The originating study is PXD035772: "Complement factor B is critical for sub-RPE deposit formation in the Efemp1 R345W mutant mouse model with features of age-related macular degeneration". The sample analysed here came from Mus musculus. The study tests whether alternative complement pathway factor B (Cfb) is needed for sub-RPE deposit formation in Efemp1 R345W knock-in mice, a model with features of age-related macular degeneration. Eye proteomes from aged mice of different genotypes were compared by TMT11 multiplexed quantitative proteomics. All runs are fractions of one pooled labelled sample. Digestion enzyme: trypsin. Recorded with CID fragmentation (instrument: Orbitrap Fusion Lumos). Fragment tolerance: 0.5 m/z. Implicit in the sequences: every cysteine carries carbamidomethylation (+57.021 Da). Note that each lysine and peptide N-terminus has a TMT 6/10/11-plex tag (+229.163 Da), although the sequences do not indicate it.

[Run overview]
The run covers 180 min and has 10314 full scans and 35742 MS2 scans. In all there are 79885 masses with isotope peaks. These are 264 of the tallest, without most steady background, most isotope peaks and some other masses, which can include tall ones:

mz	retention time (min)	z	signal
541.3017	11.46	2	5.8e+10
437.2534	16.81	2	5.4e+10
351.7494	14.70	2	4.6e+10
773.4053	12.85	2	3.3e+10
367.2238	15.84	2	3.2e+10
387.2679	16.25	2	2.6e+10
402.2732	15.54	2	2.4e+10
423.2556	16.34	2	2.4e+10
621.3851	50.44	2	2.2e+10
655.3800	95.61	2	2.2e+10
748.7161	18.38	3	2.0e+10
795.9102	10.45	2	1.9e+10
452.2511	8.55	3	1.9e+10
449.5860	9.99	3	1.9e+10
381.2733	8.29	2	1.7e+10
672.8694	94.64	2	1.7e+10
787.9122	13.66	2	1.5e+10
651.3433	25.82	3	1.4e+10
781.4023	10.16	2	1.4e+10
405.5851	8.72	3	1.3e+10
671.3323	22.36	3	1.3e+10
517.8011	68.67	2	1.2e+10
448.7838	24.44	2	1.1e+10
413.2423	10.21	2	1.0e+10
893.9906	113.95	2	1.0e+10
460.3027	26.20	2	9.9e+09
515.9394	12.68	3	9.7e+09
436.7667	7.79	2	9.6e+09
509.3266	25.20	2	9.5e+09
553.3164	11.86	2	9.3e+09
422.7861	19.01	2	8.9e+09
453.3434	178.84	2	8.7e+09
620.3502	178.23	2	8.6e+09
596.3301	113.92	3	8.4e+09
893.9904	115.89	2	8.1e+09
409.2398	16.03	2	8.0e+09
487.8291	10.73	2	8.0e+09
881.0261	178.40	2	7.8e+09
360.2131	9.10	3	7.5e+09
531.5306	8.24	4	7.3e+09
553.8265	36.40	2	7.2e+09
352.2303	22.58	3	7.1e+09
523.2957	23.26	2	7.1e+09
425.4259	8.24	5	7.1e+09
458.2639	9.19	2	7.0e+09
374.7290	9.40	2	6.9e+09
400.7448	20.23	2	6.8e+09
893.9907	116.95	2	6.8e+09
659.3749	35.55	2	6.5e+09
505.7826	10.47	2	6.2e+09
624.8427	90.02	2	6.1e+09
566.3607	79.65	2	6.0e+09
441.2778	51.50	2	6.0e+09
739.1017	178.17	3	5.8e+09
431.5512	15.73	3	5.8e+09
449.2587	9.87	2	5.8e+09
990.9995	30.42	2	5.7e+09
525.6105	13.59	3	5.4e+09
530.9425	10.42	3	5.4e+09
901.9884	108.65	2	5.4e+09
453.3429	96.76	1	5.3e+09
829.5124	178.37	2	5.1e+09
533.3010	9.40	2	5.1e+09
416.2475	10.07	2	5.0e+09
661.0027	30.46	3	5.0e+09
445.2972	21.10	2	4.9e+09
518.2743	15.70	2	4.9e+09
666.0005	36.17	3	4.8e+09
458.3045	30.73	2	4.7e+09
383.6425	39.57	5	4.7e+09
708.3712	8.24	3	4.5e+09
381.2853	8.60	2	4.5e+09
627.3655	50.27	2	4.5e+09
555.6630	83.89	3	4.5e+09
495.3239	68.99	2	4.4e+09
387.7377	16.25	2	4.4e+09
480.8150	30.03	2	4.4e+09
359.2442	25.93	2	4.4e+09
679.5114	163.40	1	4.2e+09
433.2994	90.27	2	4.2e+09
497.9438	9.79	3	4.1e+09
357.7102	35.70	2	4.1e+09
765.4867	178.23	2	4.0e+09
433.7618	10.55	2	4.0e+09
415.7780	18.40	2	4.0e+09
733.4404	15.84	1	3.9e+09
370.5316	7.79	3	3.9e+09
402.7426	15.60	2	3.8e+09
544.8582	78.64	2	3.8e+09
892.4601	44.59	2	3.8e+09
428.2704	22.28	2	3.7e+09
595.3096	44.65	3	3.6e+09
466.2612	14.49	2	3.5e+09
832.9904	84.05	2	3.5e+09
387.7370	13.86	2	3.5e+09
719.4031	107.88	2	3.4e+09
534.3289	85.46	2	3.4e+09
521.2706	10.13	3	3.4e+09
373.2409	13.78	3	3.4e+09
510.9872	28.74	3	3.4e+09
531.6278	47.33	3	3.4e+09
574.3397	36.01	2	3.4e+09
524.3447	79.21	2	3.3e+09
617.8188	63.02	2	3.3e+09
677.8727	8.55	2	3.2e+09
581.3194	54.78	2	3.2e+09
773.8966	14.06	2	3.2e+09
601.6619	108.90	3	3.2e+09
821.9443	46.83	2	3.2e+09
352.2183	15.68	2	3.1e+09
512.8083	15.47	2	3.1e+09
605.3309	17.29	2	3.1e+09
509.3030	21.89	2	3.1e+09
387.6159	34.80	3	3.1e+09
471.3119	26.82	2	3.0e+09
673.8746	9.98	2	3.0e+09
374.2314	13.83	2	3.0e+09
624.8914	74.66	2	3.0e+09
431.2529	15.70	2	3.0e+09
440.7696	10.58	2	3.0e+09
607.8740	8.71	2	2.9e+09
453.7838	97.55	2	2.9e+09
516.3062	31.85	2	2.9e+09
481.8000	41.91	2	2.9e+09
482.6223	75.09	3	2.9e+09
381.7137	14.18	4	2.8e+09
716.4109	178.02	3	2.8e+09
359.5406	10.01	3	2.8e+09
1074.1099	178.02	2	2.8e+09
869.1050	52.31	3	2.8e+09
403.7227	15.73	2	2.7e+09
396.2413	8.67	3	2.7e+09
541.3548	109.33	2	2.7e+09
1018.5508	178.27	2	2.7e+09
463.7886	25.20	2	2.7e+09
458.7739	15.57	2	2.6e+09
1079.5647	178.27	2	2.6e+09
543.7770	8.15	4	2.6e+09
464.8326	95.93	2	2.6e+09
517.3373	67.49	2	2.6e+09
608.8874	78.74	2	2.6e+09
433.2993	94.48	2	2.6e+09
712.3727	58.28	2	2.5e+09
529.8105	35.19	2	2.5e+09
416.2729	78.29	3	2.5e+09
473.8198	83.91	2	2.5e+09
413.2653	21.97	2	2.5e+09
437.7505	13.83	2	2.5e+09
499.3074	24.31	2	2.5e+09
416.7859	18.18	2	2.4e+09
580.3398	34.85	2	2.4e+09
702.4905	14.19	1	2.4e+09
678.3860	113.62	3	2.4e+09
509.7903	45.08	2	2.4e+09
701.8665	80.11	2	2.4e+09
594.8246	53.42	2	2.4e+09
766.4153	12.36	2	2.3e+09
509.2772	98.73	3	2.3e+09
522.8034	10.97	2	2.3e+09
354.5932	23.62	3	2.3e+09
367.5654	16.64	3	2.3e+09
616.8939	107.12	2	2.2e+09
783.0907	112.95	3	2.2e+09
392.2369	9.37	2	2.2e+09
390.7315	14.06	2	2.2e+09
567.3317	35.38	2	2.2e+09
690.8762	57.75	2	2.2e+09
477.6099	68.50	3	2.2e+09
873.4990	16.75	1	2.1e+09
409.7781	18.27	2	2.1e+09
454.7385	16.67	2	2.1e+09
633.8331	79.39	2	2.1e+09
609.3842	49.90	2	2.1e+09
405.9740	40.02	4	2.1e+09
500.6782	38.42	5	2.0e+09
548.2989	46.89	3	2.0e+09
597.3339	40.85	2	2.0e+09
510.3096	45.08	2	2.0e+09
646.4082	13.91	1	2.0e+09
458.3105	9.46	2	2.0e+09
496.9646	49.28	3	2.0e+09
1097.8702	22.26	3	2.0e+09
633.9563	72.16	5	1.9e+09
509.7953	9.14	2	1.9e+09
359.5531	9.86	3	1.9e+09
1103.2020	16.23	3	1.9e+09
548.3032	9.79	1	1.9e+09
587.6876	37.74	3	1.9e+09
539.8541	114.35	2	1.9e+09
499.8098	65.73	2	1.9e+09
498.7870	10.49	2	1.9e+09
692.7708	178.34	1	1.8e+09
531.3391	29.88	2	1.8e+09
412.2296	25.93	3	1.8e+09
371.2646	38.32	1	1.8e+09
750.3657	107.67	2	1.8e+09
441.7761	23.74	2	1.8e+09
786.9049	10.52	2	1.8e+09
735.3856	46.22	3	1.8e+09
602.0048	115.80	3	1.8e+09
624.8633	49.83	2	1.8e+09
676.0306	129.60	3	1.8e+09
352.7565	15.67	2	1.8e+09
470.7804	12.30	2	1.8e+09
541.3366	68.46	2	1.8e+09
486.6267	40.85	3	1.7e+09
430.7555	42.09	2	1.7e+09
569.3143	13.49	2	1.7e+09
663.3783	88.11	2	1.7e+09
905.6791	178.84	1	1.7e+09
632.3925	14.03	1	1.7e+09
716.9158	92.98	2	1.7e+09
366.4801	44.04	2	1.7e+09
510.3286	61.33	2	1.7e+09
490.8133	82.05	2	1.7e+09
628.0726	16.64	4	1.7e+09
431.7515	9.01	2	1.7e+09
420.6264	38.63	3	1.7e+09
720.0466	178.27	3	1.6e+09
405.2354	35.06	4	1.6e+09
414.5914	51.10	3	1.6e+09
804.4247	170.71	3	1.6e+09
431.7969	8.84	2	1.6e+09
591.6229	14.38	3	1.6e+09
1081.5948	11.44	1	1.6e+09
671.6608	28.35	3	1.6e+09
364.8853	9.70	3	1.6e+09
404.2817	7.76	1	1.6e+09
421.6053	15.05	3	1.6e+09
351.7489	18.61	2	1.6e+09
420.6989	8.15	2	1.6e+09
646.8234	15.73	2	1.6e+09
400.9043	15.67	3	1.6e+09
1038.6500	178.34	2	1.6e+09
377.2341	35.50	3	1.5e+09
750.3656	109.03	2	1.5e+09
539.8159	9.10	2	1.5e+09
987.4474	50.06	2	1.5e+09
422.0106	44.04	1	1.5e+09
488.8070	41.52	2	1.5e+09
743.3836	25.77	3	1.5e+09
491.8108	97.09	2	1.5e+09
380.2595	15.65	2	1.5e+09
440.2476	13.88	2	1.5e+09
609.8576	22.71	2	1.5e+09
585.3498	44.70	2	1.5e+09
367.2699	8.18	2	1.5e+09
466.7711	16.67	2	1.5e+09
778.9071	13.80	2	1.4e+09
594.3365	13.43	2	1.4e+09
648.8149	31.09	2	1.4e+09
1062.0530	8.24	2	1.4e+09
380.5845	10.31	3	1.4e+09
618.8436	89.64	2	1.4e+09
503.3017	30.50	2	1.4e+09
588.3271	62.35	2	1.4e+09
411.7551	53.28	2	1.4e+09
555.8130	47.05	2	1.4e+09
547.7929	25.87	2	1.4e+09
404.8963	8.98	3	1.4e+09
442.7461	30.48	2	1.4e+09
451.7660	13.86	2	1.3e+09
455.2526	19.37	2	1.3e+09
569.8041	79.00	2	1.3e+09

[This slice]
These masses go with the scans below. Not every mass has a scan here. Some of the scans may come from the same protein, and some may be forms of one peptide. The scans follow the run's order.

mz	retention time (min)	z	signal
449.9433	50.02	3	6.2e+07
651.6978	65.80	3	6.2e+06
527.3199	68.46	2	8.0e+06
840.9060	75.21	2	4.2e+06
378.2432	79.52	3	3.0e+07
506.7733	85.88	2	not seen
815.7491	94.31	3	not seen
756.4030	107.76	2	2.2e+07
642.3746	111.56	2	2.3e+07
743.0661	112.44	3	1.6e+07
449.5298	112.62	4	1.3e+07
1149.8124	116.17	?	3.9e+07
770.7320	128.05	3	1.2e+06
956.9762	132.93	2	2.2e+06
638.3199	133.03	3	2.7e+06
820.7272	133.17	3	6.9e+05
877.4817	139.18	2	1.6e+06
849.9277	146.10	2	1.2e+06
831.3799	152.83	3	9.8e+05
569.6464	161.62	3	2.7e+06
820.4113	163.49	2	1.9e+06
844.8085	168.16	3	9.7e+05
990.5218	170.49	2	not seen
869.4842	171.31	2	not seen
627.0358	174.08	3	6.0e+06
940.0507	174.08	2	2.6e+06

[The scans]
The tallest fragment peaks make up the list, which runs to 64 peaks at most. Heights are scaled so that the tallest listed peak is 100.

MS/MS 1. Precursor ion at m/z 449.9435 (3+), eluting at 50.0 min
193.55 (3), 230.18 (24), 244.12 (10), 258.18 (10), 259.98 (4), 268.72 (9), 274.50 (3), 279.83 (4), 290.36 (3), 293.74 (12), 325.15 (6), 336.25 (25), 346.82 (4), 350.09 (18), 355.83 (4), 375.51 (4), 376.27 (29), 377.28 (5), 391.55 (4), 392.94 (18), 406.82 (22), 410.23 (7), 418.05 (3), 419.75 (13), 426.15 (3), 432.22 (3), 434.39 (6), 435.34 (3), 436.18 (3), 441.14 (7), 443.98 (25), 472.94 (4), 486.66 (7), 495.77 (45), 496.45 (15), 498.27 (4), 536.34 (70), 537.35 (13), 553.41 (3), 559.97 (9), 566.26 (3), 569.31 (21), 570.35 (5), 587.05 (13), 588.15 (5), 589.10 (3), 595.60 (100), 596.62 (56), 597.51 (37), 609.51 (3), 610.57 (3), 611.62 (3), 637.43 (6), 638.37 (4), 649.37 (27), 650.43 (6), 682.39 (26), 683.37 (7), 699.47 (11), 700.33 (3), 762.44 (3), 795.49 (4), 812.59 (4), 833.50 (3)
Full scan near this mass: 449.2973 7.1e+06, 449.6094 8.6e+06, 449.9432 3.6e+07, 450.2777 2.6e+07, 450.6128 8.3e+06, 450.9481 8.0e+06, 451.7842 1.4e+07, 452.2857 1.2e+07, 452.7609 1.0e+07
Ions assigned:
376.27,y1 +K
536.34,y2 +C
268.72,y2^2
649.37,y3 +I
762.44,y4 +I
833.50,y5 +A
258.18,b2^2 +RE
293.74,b3^2 +A
699.47,b4 +I
350.09,b4^2
812.59,b5 +I
406.82,b5^2
569.31,b3-NH3
443.98,parent-H2O^3
377.28,y1+i
537.35,y2+i
570.35,b3-NH3+i
650.43,y3+i
700.33,b4+i
Proposed sequence: REAIICK [99%]
From: Isocitrate dehydrogenase [NADP] cytoplasmic (Idh1, O88844)

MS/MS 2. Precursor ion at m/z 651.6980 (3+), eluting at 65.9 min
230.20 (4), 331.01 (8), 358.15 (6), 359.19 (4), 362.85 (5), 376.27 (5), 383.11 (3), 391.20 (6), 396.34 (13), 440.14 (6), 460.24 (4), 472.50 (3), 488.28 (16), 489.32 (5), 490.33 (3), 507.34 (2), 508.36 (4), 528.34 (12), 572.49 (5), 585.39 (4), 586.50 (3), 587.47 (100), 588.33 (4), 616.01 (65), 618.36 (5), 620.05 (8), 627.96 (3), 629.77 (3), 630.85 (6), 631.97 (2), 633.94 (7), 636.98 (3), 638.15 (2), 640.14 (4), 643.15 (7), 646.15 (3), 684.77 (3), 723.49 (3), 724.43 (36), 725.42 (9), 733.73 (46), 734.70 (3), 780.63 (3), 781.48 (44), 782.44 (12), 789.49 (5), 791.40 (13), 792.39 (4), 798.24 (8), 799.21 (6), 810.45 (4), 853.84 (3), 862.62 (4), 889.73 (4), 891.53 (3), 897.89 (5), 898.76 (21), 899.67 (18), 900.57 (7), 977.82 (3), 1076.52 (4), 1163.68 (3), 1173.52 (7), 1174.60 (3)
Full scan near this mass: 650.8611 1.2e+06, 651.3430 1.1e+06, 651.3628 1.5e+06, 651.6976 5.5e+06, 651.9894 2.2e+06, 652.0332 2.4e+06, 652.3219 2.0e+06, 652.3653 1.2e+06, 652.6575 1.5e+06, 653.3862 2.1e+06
Ions assigned:
376.27,y1 +K
472.50,y7^2
733.73,y12^2
798.24,y13^2 +E
488.28,b2 +EE
585.39,b3 +P
810.45,b5 +PQ
724.43,y12-H2O^2
460.24,a2
489.32,b2+i
Proposed sequence: EEPPQLSGPEAGRK [99%]
From: Protein PRRC2A (Prrc2a, Q7TSC1)

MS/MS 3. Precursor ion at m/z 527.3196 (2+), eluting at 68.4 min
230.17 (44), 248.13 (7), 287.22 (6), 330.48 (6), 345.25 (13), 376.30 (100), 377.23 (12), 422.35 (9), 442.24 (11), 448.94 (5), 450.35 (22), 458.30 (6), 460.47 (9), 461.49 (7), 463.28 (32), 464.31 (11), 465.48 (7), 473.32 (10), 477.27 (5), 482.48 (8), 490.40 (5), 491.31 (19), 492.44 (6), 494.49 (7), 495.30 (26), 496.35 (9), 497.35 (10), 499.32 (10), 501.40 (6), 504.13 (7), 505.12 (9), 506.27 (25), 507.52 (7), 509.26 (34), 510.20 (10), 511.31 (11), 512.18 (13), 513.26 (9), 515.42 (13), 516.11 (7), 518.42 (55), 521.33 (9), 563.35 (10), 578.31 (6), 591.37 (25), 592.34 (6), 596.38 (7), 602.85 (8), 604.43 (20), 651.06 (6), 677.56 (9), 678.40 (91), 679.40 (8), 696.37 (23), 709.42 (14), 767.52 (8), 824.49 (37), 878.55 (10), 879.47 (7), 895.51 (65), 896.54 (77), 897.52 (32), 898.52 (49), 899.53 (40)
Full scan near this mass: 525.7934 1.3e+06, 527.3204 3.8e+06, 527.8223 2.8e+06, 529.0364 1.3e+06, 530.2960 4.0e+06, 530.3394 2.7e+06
Ions assigned: -
Proposed sequence: unassigned

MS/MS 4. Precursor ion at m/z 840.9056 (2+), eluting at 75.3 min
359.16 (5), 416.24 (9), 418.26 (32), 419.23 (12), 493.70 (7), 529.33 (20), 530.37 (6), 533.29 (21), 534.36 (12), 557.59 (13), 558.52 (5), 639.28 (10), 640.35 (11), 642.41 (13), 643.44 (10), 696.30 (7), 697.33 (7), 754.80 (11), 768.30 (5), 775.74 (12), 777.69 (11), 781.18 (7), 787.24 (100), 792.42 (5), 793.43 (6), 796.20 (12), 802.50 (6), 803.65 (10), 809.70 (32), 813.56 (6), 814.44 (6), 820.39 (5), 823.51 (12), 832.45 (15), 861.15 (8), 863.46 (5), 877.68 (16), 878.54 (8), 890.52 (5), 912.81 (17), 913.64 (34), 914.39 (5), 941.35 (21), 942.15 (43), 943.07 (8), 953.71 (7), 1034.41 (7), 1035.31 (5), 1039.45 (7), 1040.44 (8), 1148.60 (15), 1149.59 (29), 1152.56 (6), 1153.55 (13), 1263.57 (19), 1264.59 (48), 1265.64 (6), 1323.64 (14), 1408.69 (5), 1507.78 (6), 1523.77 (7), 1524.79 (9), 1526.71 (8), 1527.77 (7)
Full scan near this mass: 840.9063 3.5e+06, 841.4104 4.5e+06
Ions assigned:
418.26,y4
533.29,y5 +D
792.42,y8 +GSD
1039.45,y10 +CS
1152.56,y11 +L
416.24,b2 +EG
529.33,b3 +I
642.41,b4 +L
802.50,b5 +C
1148.60,b9
1263.57,b10 +D
419.23,y4+i
530.37,b3+i
Proposed sequence: EGILCSGSDDGSVR [99%]
From: WD repeat domain 17 (Wdr17, E9Q271)

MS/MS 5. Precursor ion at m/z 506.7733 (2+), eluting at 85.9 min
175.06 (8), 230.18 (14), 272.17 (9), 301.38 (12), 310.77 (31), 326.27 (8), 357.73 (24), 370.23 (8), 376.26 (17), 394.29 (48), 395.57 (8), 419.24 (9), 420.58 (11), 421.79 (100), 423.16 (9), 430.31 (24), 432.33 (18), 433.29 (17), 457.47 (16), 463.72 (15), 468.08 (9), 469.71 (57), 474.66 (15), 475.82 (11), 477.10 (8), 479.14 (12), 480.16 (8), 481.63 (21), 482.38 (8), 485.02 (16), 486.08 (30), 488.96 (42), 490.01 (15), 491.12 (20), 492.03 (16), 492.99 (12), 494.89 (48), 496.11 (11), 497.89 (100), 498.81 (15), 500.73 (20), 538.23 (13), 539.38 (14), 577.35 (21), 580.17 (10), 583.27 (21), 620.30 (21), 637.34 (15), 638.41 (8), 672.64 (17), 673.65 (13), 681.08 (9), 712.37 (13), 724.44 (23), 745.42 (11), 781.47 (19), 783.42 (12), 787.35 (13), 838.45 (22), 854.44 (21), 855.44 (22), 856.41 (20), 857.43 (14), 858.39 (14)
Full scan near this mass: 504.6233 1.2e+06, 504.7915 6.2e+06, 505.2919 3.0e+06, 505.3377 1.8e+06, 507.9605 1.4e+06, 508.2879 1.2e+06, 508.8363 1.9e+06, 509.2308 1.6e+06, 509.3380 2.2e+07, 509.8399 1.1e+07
Ions assigned:
175.06,y1 +R
583.27,y5
712.37,y6 +E
301.38,b1 +A
430.31,b2 +E
577.35,b3 +F
724.44,b4 +F
781.47,b5 +G
838.45,b6 +G
272.17,y3-NH3
419.24,y4-NH3
497.89,parent-H2O^2
Proposed sequence: AEFFGGR [99%]
From: DnaJ homolog subfamily B member 1 (Dnajb1, Q9QYJ3)

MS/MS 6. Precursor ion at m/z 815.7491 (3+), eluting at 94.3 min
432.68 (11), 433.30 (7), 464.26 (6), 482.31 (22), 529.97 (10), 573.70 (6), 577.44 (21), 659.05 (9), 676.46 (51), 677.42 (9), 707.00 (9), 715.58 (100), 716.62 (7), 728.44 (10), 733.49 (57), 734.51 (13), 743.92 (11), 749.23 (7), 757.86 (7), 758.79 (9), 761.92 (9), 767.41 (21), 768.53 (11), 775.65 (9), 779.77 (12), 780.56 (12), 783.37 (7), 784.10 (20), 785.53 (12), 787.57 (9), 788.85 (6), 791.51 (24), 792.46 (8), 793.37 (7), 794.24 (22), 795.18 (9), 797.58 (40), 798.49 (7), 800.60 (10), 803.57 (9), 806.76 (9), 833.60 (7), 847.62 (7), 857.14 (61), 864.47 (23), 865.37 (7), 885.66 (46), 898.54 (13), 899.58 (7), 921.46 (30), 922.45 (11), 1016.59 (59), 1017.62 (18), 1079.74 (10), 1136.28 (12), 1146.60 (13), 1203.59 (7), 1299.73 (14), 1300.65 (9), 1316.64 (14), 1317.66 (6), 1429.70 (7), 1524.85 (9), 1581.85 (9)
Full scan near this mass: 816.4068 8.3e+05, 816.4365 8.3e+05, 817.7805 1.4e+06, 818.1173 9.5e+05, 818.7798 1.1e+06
Ions assigned:
482.31,y4
767.41,y7 +P[+15.9949]GD
864.47,y8 +P
432.68,y8^2
921.46,y9 +G
1146.60,y11 +PQ
573.70,y11^2
1203.59,y12 +G
1316.64,y13 +P[+15.9949]
659.05,y13^2
1429.70,y14 +P[+15.9949]
715.58,y14^2
743.92,y15^2 +G
800.60,y16^2 +P[+15.9949]
857.14,y17^2 +P[+15.9949]
885.66,y18^2 +G
577.44,b3 +SFI
676.46,b4 +V
733.49,b5 +G
1016.59,b8 +P[+15.9949]P[+15.9949]G
1299.73,b11 +P[+15.9949]P[+15.9949]G
1524.85,b13 +PQ
1581.85,b14 +G
1079.74,b20^2
1136.28,b21^2 +L
791.51,b14^2 or y16-H2O^2
677.42,b4+i
734.51,b5+i
768.53,y7+i
865.37,y8+i
922.45,y9+i
1017.62,b8+i
1300.65,b11+i
1317.66,y13+i
Proposed sequence: SFIVGP[+15.9949]P[+15.9949]GP[+15.9949]P[+15.9949]GPQGPP[+15.9949]GDGHLR [75%]
From: Collagen alpha-1(XVII) chain (Col17a1, Q07563), if the peptide is right

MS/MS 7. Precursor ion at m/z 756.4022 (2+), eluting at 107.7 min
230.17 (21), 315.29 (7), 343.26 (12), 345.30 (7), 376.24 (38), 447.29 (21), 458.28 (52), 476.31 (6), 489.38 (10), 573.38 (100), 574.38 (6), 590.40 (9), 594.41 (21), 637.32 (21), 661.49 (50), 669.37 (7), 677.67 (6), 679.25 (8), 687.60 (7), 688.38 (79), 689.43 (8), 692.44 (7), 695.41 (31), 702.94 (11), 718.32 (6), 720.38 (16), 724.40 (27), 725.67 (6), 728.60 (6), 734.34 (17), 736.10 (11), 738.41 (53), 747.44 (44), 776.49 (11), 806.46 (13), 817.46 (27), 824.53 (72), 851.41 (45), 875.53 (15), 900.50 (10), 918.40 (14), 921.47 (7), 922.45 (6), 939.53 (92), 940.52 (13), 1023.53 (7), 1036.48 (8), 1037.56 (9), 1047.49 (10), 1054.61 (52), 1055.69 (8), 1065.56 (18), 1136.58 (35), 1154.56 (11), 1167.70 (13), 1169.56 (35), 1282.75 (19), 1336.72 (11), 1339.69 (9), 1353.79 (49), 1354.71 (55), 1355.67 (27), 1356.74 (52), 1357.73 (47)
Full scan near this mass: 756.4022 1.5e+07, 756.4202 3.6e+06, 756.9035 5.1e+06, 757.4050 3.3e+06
Ions assigned:
376.24,y1 +K
447.29,y2 +A
594.41,y3 +F
695.41,y4 +T
824.53,y5 +E
939.53,y6 +D
1054.61,y7 +D
1169.56,y8 +D
343.26,b1 +L
458.28,b2 +D
573.38,b3 +D
688.38,b4 +D
817.46,b5 +E
918.40,b6 +T
1065.56,b7 +F
1136.58,b8 +A
806.46,y5-H2O
921.47,y6-H2O
1036.48,y7-H2O
900.50,b6-H2O
1047.49,b7-H2O
315.29,a1
1037.56,y7-NH3 or a7
747.44,parent-H2O^2
574.38,b3+i
689.43,b4+i
940.52,y6+i
1055.69,y7+i
Proposed sequence: LDDDETFAK [99%]
From: Supervillin (Svil, Q8K4L3)

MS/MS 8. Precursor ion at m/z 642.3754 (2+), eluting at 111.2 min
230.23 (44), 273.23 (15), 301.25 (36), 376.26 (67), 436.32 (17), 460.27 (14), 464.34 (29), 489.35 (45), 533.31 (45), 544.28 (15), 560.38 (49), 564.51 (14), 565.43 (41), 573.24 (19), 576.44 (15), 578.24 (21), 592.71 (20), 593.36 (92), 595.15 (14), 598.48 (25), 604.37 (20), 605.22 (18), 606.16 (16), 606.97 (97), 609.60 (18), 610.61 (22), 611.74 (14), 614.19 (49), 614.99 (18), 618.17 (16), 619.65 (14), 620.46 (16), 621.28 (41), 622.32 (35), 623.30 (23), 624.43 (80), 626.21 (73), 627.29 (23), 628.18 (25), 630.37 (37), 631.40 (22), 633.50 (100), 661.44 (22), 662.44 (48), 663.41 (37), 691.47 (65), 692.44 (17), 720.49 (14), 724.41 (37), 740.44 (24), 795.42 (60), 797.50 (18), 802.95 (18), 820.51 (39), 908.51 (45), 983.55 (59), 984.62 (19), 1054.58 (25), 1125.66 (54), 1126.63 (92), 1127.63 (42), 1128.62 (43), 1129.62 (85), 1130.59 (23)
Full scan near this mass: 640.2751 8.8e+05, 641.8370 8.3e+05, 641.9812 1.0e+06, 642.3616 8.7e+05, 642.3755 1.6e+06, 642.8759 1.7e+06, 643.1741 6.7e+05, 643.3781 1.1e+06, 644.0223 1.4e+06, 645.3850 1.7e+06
Ions assigned:
376.26,y1 +K
489.35,y2 +L
560.38,y3 +A
691.47,y4 +M
820.51,y5 +E
983.55,y6 +Y
301.25,b1 +A
464.34,b2 +Y
593.36,b3 +E
724.41,b4 +M
795.42,b5 +A
908.51,b6 +L
273.23,a1
436.32,a2
565.43,a3
633.50,parent-H2O^2
692.44,y4+i
984.62,y6+i
Proposed sequence: AYEMALK [99%]
From: Glycolipid transfer protein (Gltp, Q9JL62)

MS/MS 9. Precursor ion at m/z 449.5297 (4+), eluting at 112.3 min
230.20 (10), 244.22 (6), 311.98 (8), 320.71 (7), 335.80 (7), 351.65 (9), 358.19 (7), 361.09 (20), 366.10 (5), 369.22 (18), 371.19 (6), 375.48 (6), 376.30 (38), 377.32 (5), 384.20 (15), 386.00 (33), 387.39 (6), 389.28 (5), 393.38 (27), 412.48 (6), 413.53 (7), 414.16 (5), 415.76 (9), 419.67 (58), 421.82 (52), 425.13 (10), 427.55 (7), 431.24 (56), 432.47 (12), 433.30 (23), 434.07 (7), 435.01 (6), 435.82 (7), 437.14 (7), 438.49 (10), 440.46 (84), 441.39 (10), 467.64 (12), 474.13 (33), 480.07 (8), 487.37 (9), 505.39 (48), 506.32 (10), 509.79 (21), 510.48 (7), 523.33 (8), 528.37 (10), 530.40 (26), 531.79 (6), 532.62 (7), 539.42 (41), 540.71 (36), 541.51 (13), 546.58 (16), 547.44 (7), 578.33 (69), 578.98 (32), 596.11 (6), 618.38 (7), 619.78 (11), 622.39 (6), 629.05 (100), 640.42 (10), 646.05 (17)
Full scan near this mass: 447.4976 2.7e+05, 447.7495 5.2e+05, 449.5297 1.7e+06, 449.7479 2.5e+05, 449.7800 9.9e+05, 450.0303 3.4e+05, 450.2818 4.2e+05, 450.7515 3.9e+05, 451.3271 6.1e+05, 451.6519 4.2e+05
Ions assigned:
376.30,y1 +K
505.39,y2 +E
618.38,y3 +L
509.79,y6^2 +RFP
578.33,y7^2 +H
386.00,y7^3
629.05,y8^2 +T
419.67,y8^3
440.46,b2 +PL
539.42,b3 +V
640.42,b4 +T
467.64,b6^2 +HR
540.71,b7^2 +F
646.05,b9^2 +PL
474.13,b10^3 +E
487.37,y2-H2O
377.32,y1+i
441.39,b2+i
506.32,y2+i
Proposed sequence: PLVTHRFPLEK [99%]
From: Sorbitol dehydrogenase (Sord, Q64442)

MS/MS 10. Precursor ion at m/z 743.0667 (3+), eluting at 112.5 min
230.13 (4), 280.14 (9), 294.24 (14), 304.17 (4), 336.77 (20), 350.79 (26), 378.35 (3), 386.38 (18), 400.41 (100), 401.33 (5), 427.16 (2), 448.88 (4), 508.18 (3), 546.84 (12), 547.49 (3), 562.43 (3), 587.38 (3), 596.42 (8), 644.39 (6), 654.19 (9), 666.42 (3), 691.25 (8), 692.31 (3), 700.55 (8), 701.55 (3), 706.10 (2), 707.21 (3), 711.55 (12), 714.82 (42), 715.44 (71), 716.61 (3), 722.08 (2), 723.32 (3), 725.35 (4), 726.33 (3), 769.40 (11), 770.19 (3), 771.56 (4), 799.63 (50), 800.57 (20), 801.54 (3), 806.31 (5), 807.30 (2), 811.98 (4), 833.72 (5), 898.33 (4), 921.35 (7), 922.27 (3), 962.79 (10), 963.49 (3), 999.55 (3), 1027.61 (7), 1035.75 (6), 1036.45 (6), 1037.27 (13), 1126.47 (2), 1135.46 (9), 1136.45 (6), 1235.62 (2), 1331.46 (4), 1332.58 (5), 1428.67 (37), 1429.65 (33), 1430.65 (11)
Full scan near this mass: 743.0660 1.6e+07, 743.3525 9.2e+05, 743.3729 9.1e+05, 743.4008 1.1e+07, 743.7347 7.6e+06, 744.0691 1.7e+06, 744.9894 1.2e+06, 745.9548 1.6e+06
Ions assigned:
304.17,y2 +ER
691.25,y5 +EEE
806.31,y6 +D
921.35,y7 +D
1036.45,y8 +D
1135.46,y9 +V
1331.46,y11 +PV
666.42,y11^2
1428.67,y12 +P
714.82,y12^2
294.24,b1^2 +K
700.55,b2 +L
350.79,b2^2
799.63,b3 +V
400.41,b3^2
448.88,b4^2 +P
546.84,b6^2 +PV
596.42,b7^2 +V
654.19,b8^2 +D
711.55,b9^2 +D
769.40,b10^2 +D
833.72,b11^2 +E
962.79,b13^2 +EE
811.98,y14-H2O^2
771.56,a3
692.31,y5+i
701.55,b2+i
800.57,b3+i
807.30,y6+i
922.27,y7+i
1136.45,y9+i
1429.65,y12+i
Proposed sequence: KLVPPVVDDDEEEER [99%]
From: Sister chromatid cohesion protein PDS5 homolog B (Pds5b, Q4VA53)

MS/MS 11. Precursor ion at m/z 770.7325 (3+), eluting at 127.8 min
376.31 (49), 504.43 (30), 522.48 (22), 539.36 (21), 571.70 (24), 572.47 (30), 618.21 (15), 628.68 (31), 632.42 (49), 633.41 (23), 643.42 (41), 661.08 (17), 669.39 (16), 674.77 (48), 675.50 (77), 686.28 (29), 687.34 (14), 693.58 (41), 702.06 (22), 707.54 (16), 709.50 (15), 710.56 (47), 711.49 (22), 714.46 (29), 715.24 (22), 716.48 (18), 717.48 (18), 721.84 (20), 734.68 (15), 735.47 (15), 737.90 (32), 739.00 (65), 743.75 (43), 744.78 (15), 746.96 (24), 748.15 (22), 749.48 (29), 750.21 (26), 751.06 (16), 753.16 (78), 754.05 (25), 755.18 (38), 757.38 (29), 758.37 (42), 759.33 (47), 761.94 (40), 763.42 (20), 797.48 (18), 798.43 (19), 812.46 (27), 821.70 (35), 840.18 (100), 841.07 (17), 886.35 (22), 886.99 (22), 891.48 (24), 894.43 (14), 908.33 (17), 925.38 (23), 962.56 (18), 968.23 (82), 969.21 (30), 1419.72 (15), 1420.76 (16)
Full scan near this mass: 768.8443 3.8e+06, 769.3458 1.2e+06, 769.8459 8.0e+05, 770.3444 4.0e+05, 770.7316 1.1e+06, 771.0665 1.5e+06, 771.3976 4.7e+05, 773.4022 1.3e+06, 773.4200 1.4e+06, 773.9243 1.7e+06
Ions assigned:
376.31,y1 +K
504.43,y2 +Q
632.42,y3 +Q
763.42,y4 +M
891.48,y5 +Q
962.56,y6 +A
686.28,b5
618.21,b9^2
674.77,b10^2 +L
1419.72,b11 +A
710.56,b11^2
840.18,b13^2 +QM
968.23,b15^2 +QQ
669.39,b5-NH3
633.41,y3+i
687.34,b5+i
1420.76,b11+i
Proposed sequence: EQAGAYEEQLAQMQQK [90%]
From: Golgin subfamily A member 4 (Golga4, Q91VW5)

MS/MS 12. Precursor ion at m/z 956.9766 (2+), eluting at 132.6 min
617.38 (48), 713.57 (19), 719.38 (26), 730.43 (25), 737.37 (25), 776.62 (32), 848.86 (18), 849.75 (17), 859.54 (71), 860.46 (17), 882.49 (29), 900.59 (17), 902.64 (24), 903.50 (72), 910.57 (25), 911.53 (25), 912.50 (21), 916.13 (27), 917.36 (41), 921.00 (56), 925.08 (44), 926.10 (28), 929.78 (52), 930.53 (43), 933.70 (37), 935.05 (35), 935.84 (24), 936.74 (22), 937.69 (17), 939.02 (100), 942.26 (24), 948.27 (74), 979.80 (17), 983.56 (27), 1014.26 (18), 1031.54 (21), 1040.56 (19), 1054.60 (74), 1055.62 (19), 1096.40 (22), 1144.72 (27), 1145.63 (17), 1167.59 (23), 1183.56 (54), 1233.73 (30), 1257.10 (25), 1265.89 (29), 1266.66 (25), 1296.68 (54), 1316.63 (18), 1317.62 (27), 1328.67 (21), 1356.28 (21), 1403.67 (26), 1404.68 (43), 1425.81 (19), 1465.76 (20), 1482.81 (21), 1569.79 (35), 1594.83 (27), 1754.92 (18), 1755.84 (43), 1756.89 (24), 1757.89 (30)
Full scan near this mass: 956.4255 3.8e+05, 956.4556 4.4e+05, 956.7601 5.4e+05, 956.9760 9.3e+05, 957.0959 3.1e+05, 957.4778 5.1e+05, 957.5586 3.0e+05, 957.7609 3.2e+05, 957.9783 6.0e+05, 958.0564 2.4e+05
Ions assigned:
882.49,y8
983.56,y9 +T
1054.60,y10 +A
1183.56,y11 +E
1296.68,y12 +L
1425.81,y13 +E
1482.81,y14 +G
1569.79,y15 +S
617.38,b4
730.43,b5 +L
859.54,b6 +E
930.53,b7 +A
1031.54,b8 +T
1465.76,b12
1594.83,b13 +E
713.57,y13^2 or b5-NH3
948.27,parent-H2O^2
860.46,b6+i
1055.62,y10+i
Proposed sequence: NSGELEATSSFLESGR [99%]
From: Telomeric repeat-binding factor 2-interacting protein 1 (Terf2ip, Q91VL8)

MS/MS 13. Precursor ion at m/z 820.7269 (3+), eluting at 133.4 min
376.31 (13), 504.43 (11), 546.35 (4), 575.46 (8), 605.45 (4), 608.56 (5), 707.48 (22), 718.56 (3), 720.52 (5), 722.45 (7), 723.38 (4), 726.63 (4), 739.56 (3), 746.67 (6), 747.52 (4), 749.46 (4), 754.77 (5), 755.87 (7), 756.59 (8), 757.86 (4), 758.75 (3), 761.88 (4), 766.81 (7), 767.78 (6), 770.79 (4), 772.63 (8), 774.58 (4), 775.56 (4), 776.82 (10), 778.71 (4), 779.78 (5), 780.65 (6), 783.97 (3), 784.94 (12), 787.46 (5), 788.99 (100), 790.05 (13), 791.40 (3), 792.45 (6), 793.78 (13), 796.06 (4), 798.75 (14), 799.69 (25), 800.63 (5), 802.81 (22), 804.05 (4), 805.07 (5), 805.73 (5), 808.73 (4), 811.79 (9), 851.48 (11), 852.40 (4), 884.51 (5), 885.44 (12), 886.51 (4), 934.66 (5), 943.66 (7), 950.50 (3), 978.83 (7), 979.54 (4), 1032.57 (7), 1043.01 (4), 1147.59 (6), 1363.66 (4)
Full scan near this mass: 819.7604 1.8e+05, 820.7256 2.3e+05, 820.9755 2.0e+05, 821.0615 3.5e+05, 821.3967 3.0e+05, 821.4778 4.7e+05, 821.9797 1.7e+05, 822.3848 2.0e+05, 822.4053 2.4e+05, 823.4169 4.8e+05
Ions assigned:
376.31,y1 +K
504.43,y2 +Q
575.46,y3 +A
722.45,y4 +M[+15.9949]
851.48,y5 +E
950.50,y6 +V
546.35,b3 +DNS
756.59,b5 +PL
885.44,b6 +E
1032.57,b7 +F
1147.59,b8 +D
1363.66,b10 +SE
755.87,b11^2 +M[+15.9949]
1043.01,b16^2
723.38,y4+i
852.40,y5+i
886.51,b6+i
Proposed sequence: DNSPLEFDSEM[+15.9949]VEM[+15.9949]AQK [99%]
From: BBSome complex member BBS4 (Bbs4, Q8C1Z7)

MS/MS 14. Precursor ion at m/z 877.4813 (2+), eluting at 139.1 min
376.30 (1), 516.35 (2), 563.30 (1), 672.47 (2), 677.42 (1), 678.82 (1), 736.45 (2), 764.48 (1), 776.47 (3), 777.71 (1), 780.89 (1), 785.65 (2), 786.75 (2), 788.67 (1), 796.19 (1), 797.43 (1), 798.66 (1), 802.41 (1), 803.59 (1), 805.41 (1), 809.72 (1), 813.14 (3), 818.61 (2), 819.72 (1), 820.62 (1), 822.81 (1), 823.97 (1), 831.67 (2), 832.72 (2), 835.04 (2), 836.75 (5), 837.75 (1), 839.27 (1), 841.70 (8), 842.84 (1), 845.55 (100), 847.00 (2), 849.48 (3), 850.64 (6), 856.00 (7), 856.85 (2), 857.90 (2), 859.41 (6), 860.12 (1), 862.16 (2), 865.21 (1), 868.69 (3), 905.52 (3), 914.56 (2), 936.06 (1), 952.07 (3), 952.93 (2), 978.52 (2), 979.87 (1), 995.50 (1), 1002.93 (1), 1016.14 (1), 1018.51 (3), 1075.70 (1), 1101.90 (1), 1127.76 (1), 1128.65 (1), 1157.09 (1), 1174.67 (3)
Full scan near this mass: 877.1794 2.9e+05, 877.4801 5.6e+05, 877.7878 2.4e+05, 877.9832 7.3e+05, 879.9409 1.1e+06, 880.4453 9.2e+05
Ions assigned:
736.45,y5
849.48,y6 +L
776.47,b5
905.52,b6 +E
1018.51,b7 +L
868.69,parent-H2O^2
Proposed sequence: GFENVELGVM[+15.9949]GK [90%]
From: Protein FAM177A1 (Fam177a1, Q8BR63)

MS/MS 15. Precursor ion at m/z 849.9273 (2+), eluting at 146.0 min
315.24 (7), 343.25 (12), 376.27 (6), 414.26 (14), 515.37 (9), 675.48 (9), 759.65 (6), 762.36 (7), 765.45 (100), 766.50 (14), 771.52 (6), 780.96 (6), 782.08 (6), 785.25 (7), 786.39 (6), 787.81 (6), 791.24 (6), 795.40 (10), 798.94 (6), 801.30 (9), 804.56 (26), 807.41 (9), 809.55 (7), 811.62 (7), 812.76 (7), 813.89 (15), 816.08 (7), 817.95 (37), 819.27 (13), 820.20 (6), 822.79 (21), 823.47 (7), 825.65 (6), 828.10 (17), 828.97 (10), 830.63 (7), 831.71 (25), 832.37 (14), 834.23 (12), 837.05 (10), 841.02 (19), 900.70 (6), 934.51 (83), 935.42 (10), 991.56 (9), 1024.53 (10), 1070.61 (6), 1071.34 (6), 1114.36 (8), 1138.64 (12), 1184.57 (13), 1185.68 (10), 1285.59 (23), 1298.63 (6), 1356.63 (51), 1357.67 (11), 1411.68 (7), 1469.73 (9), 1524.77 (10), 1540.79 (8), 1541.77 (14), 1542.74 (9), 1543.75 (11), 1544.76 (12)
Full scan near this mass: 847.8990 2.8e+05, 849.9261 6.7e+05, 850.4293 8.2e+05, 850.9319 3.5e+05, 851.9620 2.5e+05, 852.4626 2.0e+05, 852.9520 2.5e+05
Ions assigned:
765.45,y6
1024.53,y9 +SGD
1184.57,y10 +C
1285.59,y11 +T
1356.63,y12 +A
343.25,b1 +I
414.26,b2 +A
515.37,b3 +T
675.48,b4 +C
762.36,b5 +S
934.51,b7 +GD
991.56,b8 +G
1138.64,b9 +F
1298.63,b10 +C
1411.68,b11 +I
1524.77,b12 +I
315.24,a1
841.02,parent-H2O^2
766.50,y6+i
935.42,b7+i
1185.68,y10+i
1357.67,y12+i
Proposed sequence: IATCSGDGFCIIR [99%]
From: WD repeat domain 17 (Wdr17, E9Q271)

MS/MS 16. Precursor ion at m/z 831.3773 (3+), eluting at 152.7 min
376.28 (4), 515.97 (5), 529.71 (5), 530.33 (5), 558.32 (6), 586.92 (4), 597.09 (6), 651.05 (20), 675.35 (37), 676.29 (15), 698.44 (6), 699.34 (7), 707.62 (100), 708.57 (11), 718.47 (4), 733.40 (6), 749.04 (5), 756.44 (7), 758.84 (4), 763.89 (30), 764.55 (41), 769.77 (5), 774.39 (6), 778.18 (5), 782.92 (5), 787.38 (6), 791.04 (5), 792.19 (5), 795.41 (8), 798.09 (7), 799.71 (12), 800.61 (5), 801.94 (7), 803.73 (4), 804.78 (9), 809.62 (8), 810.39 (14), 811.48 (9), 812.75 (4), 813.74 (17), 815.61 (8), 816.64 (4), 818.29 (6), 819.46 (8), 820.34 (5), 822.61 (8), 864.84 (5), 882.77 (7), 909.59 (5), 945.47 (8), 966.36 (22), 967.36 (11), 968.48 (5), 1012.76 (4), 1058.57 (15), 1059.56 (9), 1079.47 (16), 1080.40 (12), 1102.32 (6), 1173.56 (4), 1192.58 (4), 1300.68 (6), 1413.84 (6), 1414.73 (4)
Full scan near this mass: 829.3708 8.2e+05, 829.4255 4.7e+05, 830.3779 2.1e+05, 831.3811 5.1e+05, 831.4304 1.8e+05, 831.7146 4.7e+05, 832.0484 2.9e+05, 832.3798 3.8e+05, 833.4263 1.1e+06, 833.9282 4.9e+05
Ions assigned:
675.35,y5
966.36,y7 +MC
1079.47,y8 +L
1192.58,y9 +I
774.39,y13^2
733.40,b4
945.47,b6 +PD
1058.57,b7 +I
586.92,b9^2 +GG
1300.68,b10 +Q
651.05,b10^2
1413.84,b11 +I
707.62,b11^2
763.89,b12^2 +L
909.59,b14^2 +MC
818.29,y6-NH3
698.44,b11-H2O^2
676.29,y5+i
967.36,y7+i
1059.56,b7+i
1080.40,y8+i
1414.73,b11+i
Proposed sequence: EVCDPDIGGQILMCPQCDR [90%]
From: Anoctamin-6 (Ano6, Q6P9J9)

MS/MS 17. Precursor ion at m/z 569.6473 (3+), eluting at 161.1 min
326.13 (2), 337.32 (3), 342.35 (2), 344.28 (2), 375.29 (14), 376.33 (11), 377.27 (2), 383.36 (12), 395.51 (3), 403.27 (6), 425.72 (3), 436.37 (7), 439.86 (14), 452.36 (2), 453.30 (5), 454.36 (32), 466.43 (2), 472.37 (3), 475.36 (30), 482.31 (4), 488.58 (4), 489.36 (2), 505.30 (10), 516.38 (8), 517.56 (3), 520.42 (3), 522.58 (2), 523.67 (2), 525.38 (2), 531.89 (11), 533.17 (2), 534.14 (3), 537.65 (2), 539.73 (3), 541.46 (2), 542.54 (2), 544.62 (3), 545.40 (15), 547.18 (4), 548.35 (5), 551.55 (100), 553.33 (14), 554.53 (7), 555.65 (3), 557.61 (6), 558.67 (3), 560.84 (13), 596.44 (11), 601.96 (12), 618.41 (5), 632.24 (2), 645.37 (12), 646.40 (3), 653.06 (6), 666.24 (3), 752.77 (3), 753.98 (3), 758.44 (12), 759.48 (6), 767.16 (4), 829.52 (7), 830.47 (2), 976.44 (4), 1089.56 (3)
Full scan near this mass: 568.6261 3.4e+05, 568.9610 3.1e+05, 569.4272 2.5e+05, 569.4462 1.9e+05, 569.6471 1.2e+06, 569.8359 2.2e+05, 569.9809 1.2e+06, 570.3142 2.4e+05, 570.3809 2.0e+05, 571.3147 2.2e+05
Ions assigned:
403.27,y3 +IDR
516.38,y4 +L
645.37,y5 +E
758.44,y6 +L
829.52,y7 +A
482.31,b2 +DH
553.33,b3 +A
383.36,b5^2 +PD
439.86,b6^2 +L
475.36,b7^2 +A
531.89,b8^2 +L
596.44,b9^2 +E
653.06,b10^2 +L
454.36,a2
525.38,a3
517.56,y4+i
646.40,y5+i
759.48,y6+i
830.47,y7+i
Proposed sequence: DHAPDLALELIDR [99%]
From: 1-phosphatidylinositol 4,5-bisphosphate phosphodiesterase delta-4 (Plcd4, Q8K3R3)

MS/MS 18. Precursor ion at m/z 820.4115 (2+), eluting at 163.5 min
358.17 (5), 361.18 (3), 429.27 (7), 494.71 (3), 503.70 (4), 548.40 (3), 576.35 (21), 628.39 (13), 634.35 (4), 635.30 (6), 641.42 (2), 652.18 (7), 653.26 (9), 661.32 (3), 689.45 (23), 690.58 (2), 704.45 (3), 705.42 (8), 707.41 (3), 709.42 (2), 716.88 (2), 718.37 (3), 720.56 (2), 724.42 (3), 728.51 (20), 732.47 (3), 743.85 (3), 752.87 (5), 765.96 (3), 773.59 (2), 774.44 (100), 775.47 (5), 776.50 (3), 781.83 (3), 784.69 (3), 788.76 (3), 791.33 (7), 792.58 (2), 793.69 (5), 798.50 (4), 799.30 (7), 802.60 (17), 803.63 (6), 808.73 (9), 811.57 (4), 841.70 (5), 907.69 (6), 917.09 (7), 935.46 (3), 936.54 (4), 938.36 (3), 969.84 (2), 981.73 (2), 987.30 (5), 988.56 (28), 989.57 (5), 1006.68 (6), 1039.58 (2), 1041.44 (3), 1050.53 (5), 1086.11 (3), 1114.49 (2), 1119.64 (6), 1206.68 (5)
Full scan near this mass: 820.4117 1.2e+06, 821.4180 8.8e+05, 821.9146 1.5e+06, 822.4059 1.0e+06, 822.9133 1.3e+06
Ions assigned: -
Proposed sequence: none found

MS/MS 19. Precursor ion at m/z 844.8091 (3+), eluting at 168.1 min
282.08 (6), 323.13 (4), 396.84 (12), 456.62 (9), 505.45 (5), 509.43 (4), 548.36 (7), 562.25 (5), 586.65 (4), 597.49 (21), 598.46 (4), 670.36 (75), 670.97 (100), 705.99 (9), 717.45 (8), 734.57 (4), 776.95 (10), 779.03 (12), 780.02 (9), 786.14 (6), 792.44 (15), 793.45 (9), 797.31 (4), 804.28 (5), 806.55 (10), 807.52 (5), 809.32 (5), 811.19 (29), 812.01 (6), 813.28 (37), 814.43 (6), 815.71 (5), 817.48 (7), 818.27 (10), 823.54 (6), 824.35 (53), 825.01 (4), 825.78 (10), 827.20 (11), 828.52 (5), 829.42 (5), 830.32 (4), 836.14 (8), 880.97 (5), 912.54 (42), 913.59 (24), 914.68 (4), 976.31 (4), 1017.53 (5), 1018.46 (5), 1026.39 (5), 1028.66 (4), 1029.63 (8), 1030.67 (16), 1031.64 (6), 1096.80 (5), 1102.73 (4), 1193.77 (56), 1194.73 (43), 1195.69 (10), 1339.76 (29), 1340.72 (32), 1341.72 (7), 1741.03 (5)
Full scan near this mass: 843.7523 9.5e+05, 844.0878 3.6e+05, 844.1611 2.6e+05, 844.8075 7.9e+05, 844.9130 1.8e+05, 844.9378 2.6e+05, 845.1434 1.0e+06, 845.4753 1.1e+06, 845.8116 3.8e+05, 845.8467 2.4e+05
Ions assigned:
792.44,y8
396.84,y8^2
1017.53,y11 +PGA
509.43,y11^2
1339.76,y14 +PPQ
670.36,y14^2
705.99,y15^2 +A
811.19,y17^2 +PL
813.28,b6
912.54,b7 +V
1193.77,b10 +PLA
597.49,b10^2
1741.03,b16
793.45,y8+i
814.43,b6+i
913.59,b7+i
1194.73,b10+i
Proposed sequence: EGVLGQVPLAPPQPGAPPSPAPAR [90%]
From: Protein PRRC2A (Prrc2a, Q7TSC1)

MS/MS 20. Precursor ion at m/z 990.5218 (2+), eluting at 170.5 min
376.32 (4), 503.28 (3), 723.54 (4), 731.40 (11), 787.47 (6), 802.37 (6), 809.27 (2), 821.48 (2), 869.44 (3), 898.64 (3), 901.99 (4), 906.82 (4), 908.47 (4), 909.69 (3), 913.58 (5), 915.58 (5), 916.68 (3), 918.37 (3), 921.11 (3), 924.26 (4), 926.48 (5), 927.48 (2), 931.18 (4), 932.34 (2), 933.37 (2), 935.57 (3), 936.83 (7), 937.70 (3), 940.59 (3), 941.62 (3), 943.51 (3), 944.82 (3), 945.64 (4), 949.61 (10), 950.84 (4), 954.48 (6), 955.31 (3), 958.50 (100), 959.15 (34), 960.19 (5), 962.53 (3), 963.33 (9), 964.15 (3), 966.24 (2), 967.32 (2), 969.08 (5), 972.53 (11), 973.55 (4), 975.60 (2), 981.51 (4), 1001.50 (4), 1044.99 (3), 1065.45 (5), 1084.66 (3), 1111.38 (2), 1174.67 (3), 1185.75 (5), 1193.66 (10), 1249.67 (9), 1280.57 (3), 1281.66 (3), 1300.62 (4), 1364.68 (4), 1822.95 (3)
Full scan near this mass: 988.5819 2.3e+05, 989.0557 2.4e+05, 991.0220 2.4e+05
Ions assigned:
376.32,y1 +K
787.47,y4 +M[+15.9949]YT
1065.45,y6 +YD
1249.67,y8 +AI
1364.68,y9 +D
503.28,b3 +TAT
731.40,b5 +ID
802.37,b6 +A
915.58,b7 +I
1193.66,b9 +YD
981.51,parent-H2O^2
916.68,b7+i
Proposed sequence: TATIDAIYDM[+15.9949]YTK [90%]
From: Glycolipid transfer protein (Gltp, Q9JL62)

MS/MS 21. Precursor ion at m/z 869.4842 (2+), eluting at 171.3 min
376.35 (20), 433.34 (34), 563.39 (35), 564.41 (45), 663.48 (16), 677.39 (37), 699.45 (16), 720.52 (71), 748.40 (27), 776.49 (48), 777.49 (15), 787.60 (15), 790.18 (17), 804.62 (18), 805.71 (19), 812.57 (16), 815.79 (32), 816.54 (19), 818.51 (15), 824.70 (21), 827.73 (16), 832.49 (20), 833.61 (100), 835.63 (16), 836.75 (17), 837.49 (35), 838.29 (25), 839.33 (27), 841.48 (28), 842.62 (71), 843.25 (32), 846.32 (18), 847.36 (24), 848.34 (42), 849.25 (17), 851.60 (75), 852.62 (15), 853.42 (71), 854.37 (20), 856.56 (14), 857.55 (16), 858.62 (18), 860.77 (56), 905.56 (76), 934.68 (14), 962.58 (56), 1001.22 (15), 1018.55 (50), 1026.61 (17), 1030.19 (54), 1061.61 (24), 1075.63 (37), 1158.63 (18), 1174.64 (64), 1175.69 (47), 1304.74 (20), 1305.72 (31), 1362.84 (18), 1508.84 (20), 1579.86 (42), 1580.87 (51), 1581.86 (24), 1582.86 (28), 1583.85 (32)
Against scan 14, this peptide measures about 15.99 Da lighter. Shared peaks include scan 14's b5, b6 and b7. Shifted by that mass: that scan's y5 to 720.52, y6 to 833.61.
Ions assigned:
376.35,y1 +K
433.34,y2 +G
564.41,y3 +M
663.48,y4 +V
720.52,y5 +G
833.61,y6 +L
962.58,y7 +E
1061.61,y8 +V
1175.69,y9 +N
1304.74,y10 +E
563.39,b3 +GFE
677.39,b4 +N
776.49,b5 +V
905.56,b6 +E
1018.55,b7 +L
1075.63,b8 +G
1174.64,b9 +V
1305.72,b10 +M
1362.84,b11 +G
816.54,y6-NH3
1158.63,y9-NH3
748.40,a5
860.77,parent-H2O^2
777.49,b5+i
Proposed sequence: GFENVELGVMGK [99%]
From: Protein FAM177A1 (Fam177a1, Q8BR63)

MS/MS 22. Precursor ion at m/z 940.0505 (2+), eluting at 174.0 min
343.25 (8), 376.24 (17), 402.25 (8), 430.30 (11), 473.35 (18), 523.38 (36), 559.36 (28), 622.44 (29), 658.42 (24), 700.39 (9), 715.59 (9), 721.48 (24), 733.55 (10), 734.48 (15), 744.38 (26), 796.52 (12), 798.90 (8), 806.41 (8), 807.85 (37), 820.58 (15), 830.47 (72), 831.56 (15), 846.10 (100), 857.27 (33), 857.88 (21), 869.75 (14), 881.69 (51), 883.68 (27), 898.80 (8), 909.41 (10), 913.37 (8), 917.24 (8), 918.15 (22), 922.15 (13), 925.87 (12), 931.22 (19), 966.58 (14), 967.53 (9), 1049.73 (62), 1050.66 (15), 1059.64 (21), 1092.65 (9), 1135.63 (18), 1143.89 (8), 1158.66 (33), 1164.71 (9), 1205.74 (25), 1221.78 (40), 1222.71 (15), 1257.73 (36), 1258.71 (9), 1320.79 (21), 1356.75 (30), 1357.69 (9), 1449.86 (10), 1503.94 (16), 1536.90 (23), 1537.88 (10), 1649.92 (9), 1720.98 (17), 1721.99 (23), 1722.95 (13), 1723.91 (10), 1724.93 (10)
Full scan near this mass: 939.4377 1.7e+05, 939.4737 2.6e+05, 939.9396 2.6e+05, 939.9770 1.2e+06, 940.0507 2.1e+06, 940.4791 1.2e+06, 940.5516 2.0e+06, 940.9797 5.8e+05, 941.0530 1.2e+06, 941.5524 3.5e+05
Ions assigned:
376.24,y1 +K
523.38,y2 +F
622.44,y3 +V
721.48,y4 +V
820.58,y5 +V
1049.73,y7 +TQ
1164.71,y8 +D
1221.78,y9 +G
1320.79,y10 +V
1449.86,y11 +E
1536.90,y12 +S
343.25,b1 +L
430.30,b2 +S
559.36,b3 +E
658.42,b4 +V
715.59,b5 +G
830.47,b6 +D
1059.64,b8 +TQ
1158.66,b9 +V
1257.73,b10 +V
1356.75,b11 +V
1503.94,b12 +F
402.25,a2
931.22,parent-H2O^2
831.56,b6+i
1050.66,y7+i
1222.71,y9+i
1258.71,b10+i
1357.69,b11+i
1537.88,y12+i
Proposed sequence: LSEVGDTQVVVFK [99%]
From: T-complex protein 1 subunit theta (Cct8, P42932)

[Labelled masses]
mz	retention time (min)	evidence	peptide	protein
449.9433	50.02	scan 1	REAIICK	Idh1
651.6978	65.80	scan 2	EEPPQLSGPEAGRK	Prrc2a
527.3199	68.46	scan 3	no label	-
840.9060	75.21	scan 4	EGILCSGSDDGSVR	Wdr17
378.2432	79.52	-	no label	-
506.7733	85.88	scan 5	AEFFGGR	Dnajb1
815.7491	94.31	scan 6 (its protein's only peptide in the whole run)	SFIVGP[+15.9949]P[+15.9949]GP[+15.9949]P[+15.9949]GPQGPP[+15.9949]GDGHLR (uncertain)	Col17a1, if the peptide is right (rests on one peptide)
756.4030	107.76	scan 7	LDDDETFAK	Svil
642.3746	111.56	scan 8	AYEMALK	Gltp
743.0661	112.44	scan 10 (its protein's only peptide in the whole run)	KLVPPVVDDDEEEER	Pds5b (rests on one peptide)
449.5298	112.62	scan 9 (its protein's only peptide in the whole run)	PLVTHRFPLEK	Sord (rests on one peptide)
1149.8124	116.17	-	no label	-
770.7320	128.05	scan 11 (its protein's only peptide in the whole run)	EQAGAYEEQLAQMQQK	Golga4 (rests on one peptide)
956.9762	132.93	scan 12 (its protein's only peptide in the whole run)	NSGELEATSSFLESGR	Terf2ip (rests on one peptide)
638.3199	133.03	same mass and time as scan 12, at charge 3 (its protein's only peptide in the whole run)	NSGELEATSSFLESGR	Terf2ip (rests on one peptide)
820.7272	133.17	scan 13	DNSPLEFDSEM[+15.9949]VEM[+15.9949]AQK	Bbs4
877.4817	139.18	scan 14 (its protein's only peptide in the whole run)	GFENVELGVM[+15.9949]GK	Fam177a1 (rests on one peptide)
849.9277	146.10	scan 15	IATCSGDGFCIIR	Wdr17
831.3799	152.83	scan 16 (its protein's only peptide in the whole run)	EVCDPDIGGQILMCPQCDR	Ano6 (rests on one peptide)
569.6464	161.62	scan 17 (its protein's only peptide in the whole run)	DHAPDLALELIDR	Plcd4 (rests on one peptide)
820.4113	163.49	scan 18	no label	-
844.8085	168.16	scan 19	EGVLGQVPLAPPQPGAPPSPAPAR	Prrc2a
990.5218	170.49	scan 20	TATIDAIYDM[+15.9949]YTK	Gltp
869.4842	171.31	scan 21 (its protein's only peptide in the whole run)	GFENVELGVMGK	Fam177a1 (rests on one peptide)
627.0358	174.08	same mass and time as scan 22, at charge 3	LSEVGDTQVVVFK	Cct8
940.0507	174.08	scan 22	LSEVGDTQVVVFK	Cct8

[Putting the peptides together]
- Scans 2 and 19: 2 peptides of Protein PRRC2A (Prrc2a, Q7TSC1). These scans cover residues 891-904 and 1127-1150 of its 2158 residues.
- Scans 4 and 15: 2 peptides of WD repeat domain 17 (Wdr17, E9Q271). These scans cover residues 496-508 and 579-592 of its 1322 residues.
- Scans 8 and 20: 2 peptides of Glycolipid transfer protein (Gltp, Q9JL62). These scans cover residues 131-137 and 188-200 of its 209 residues.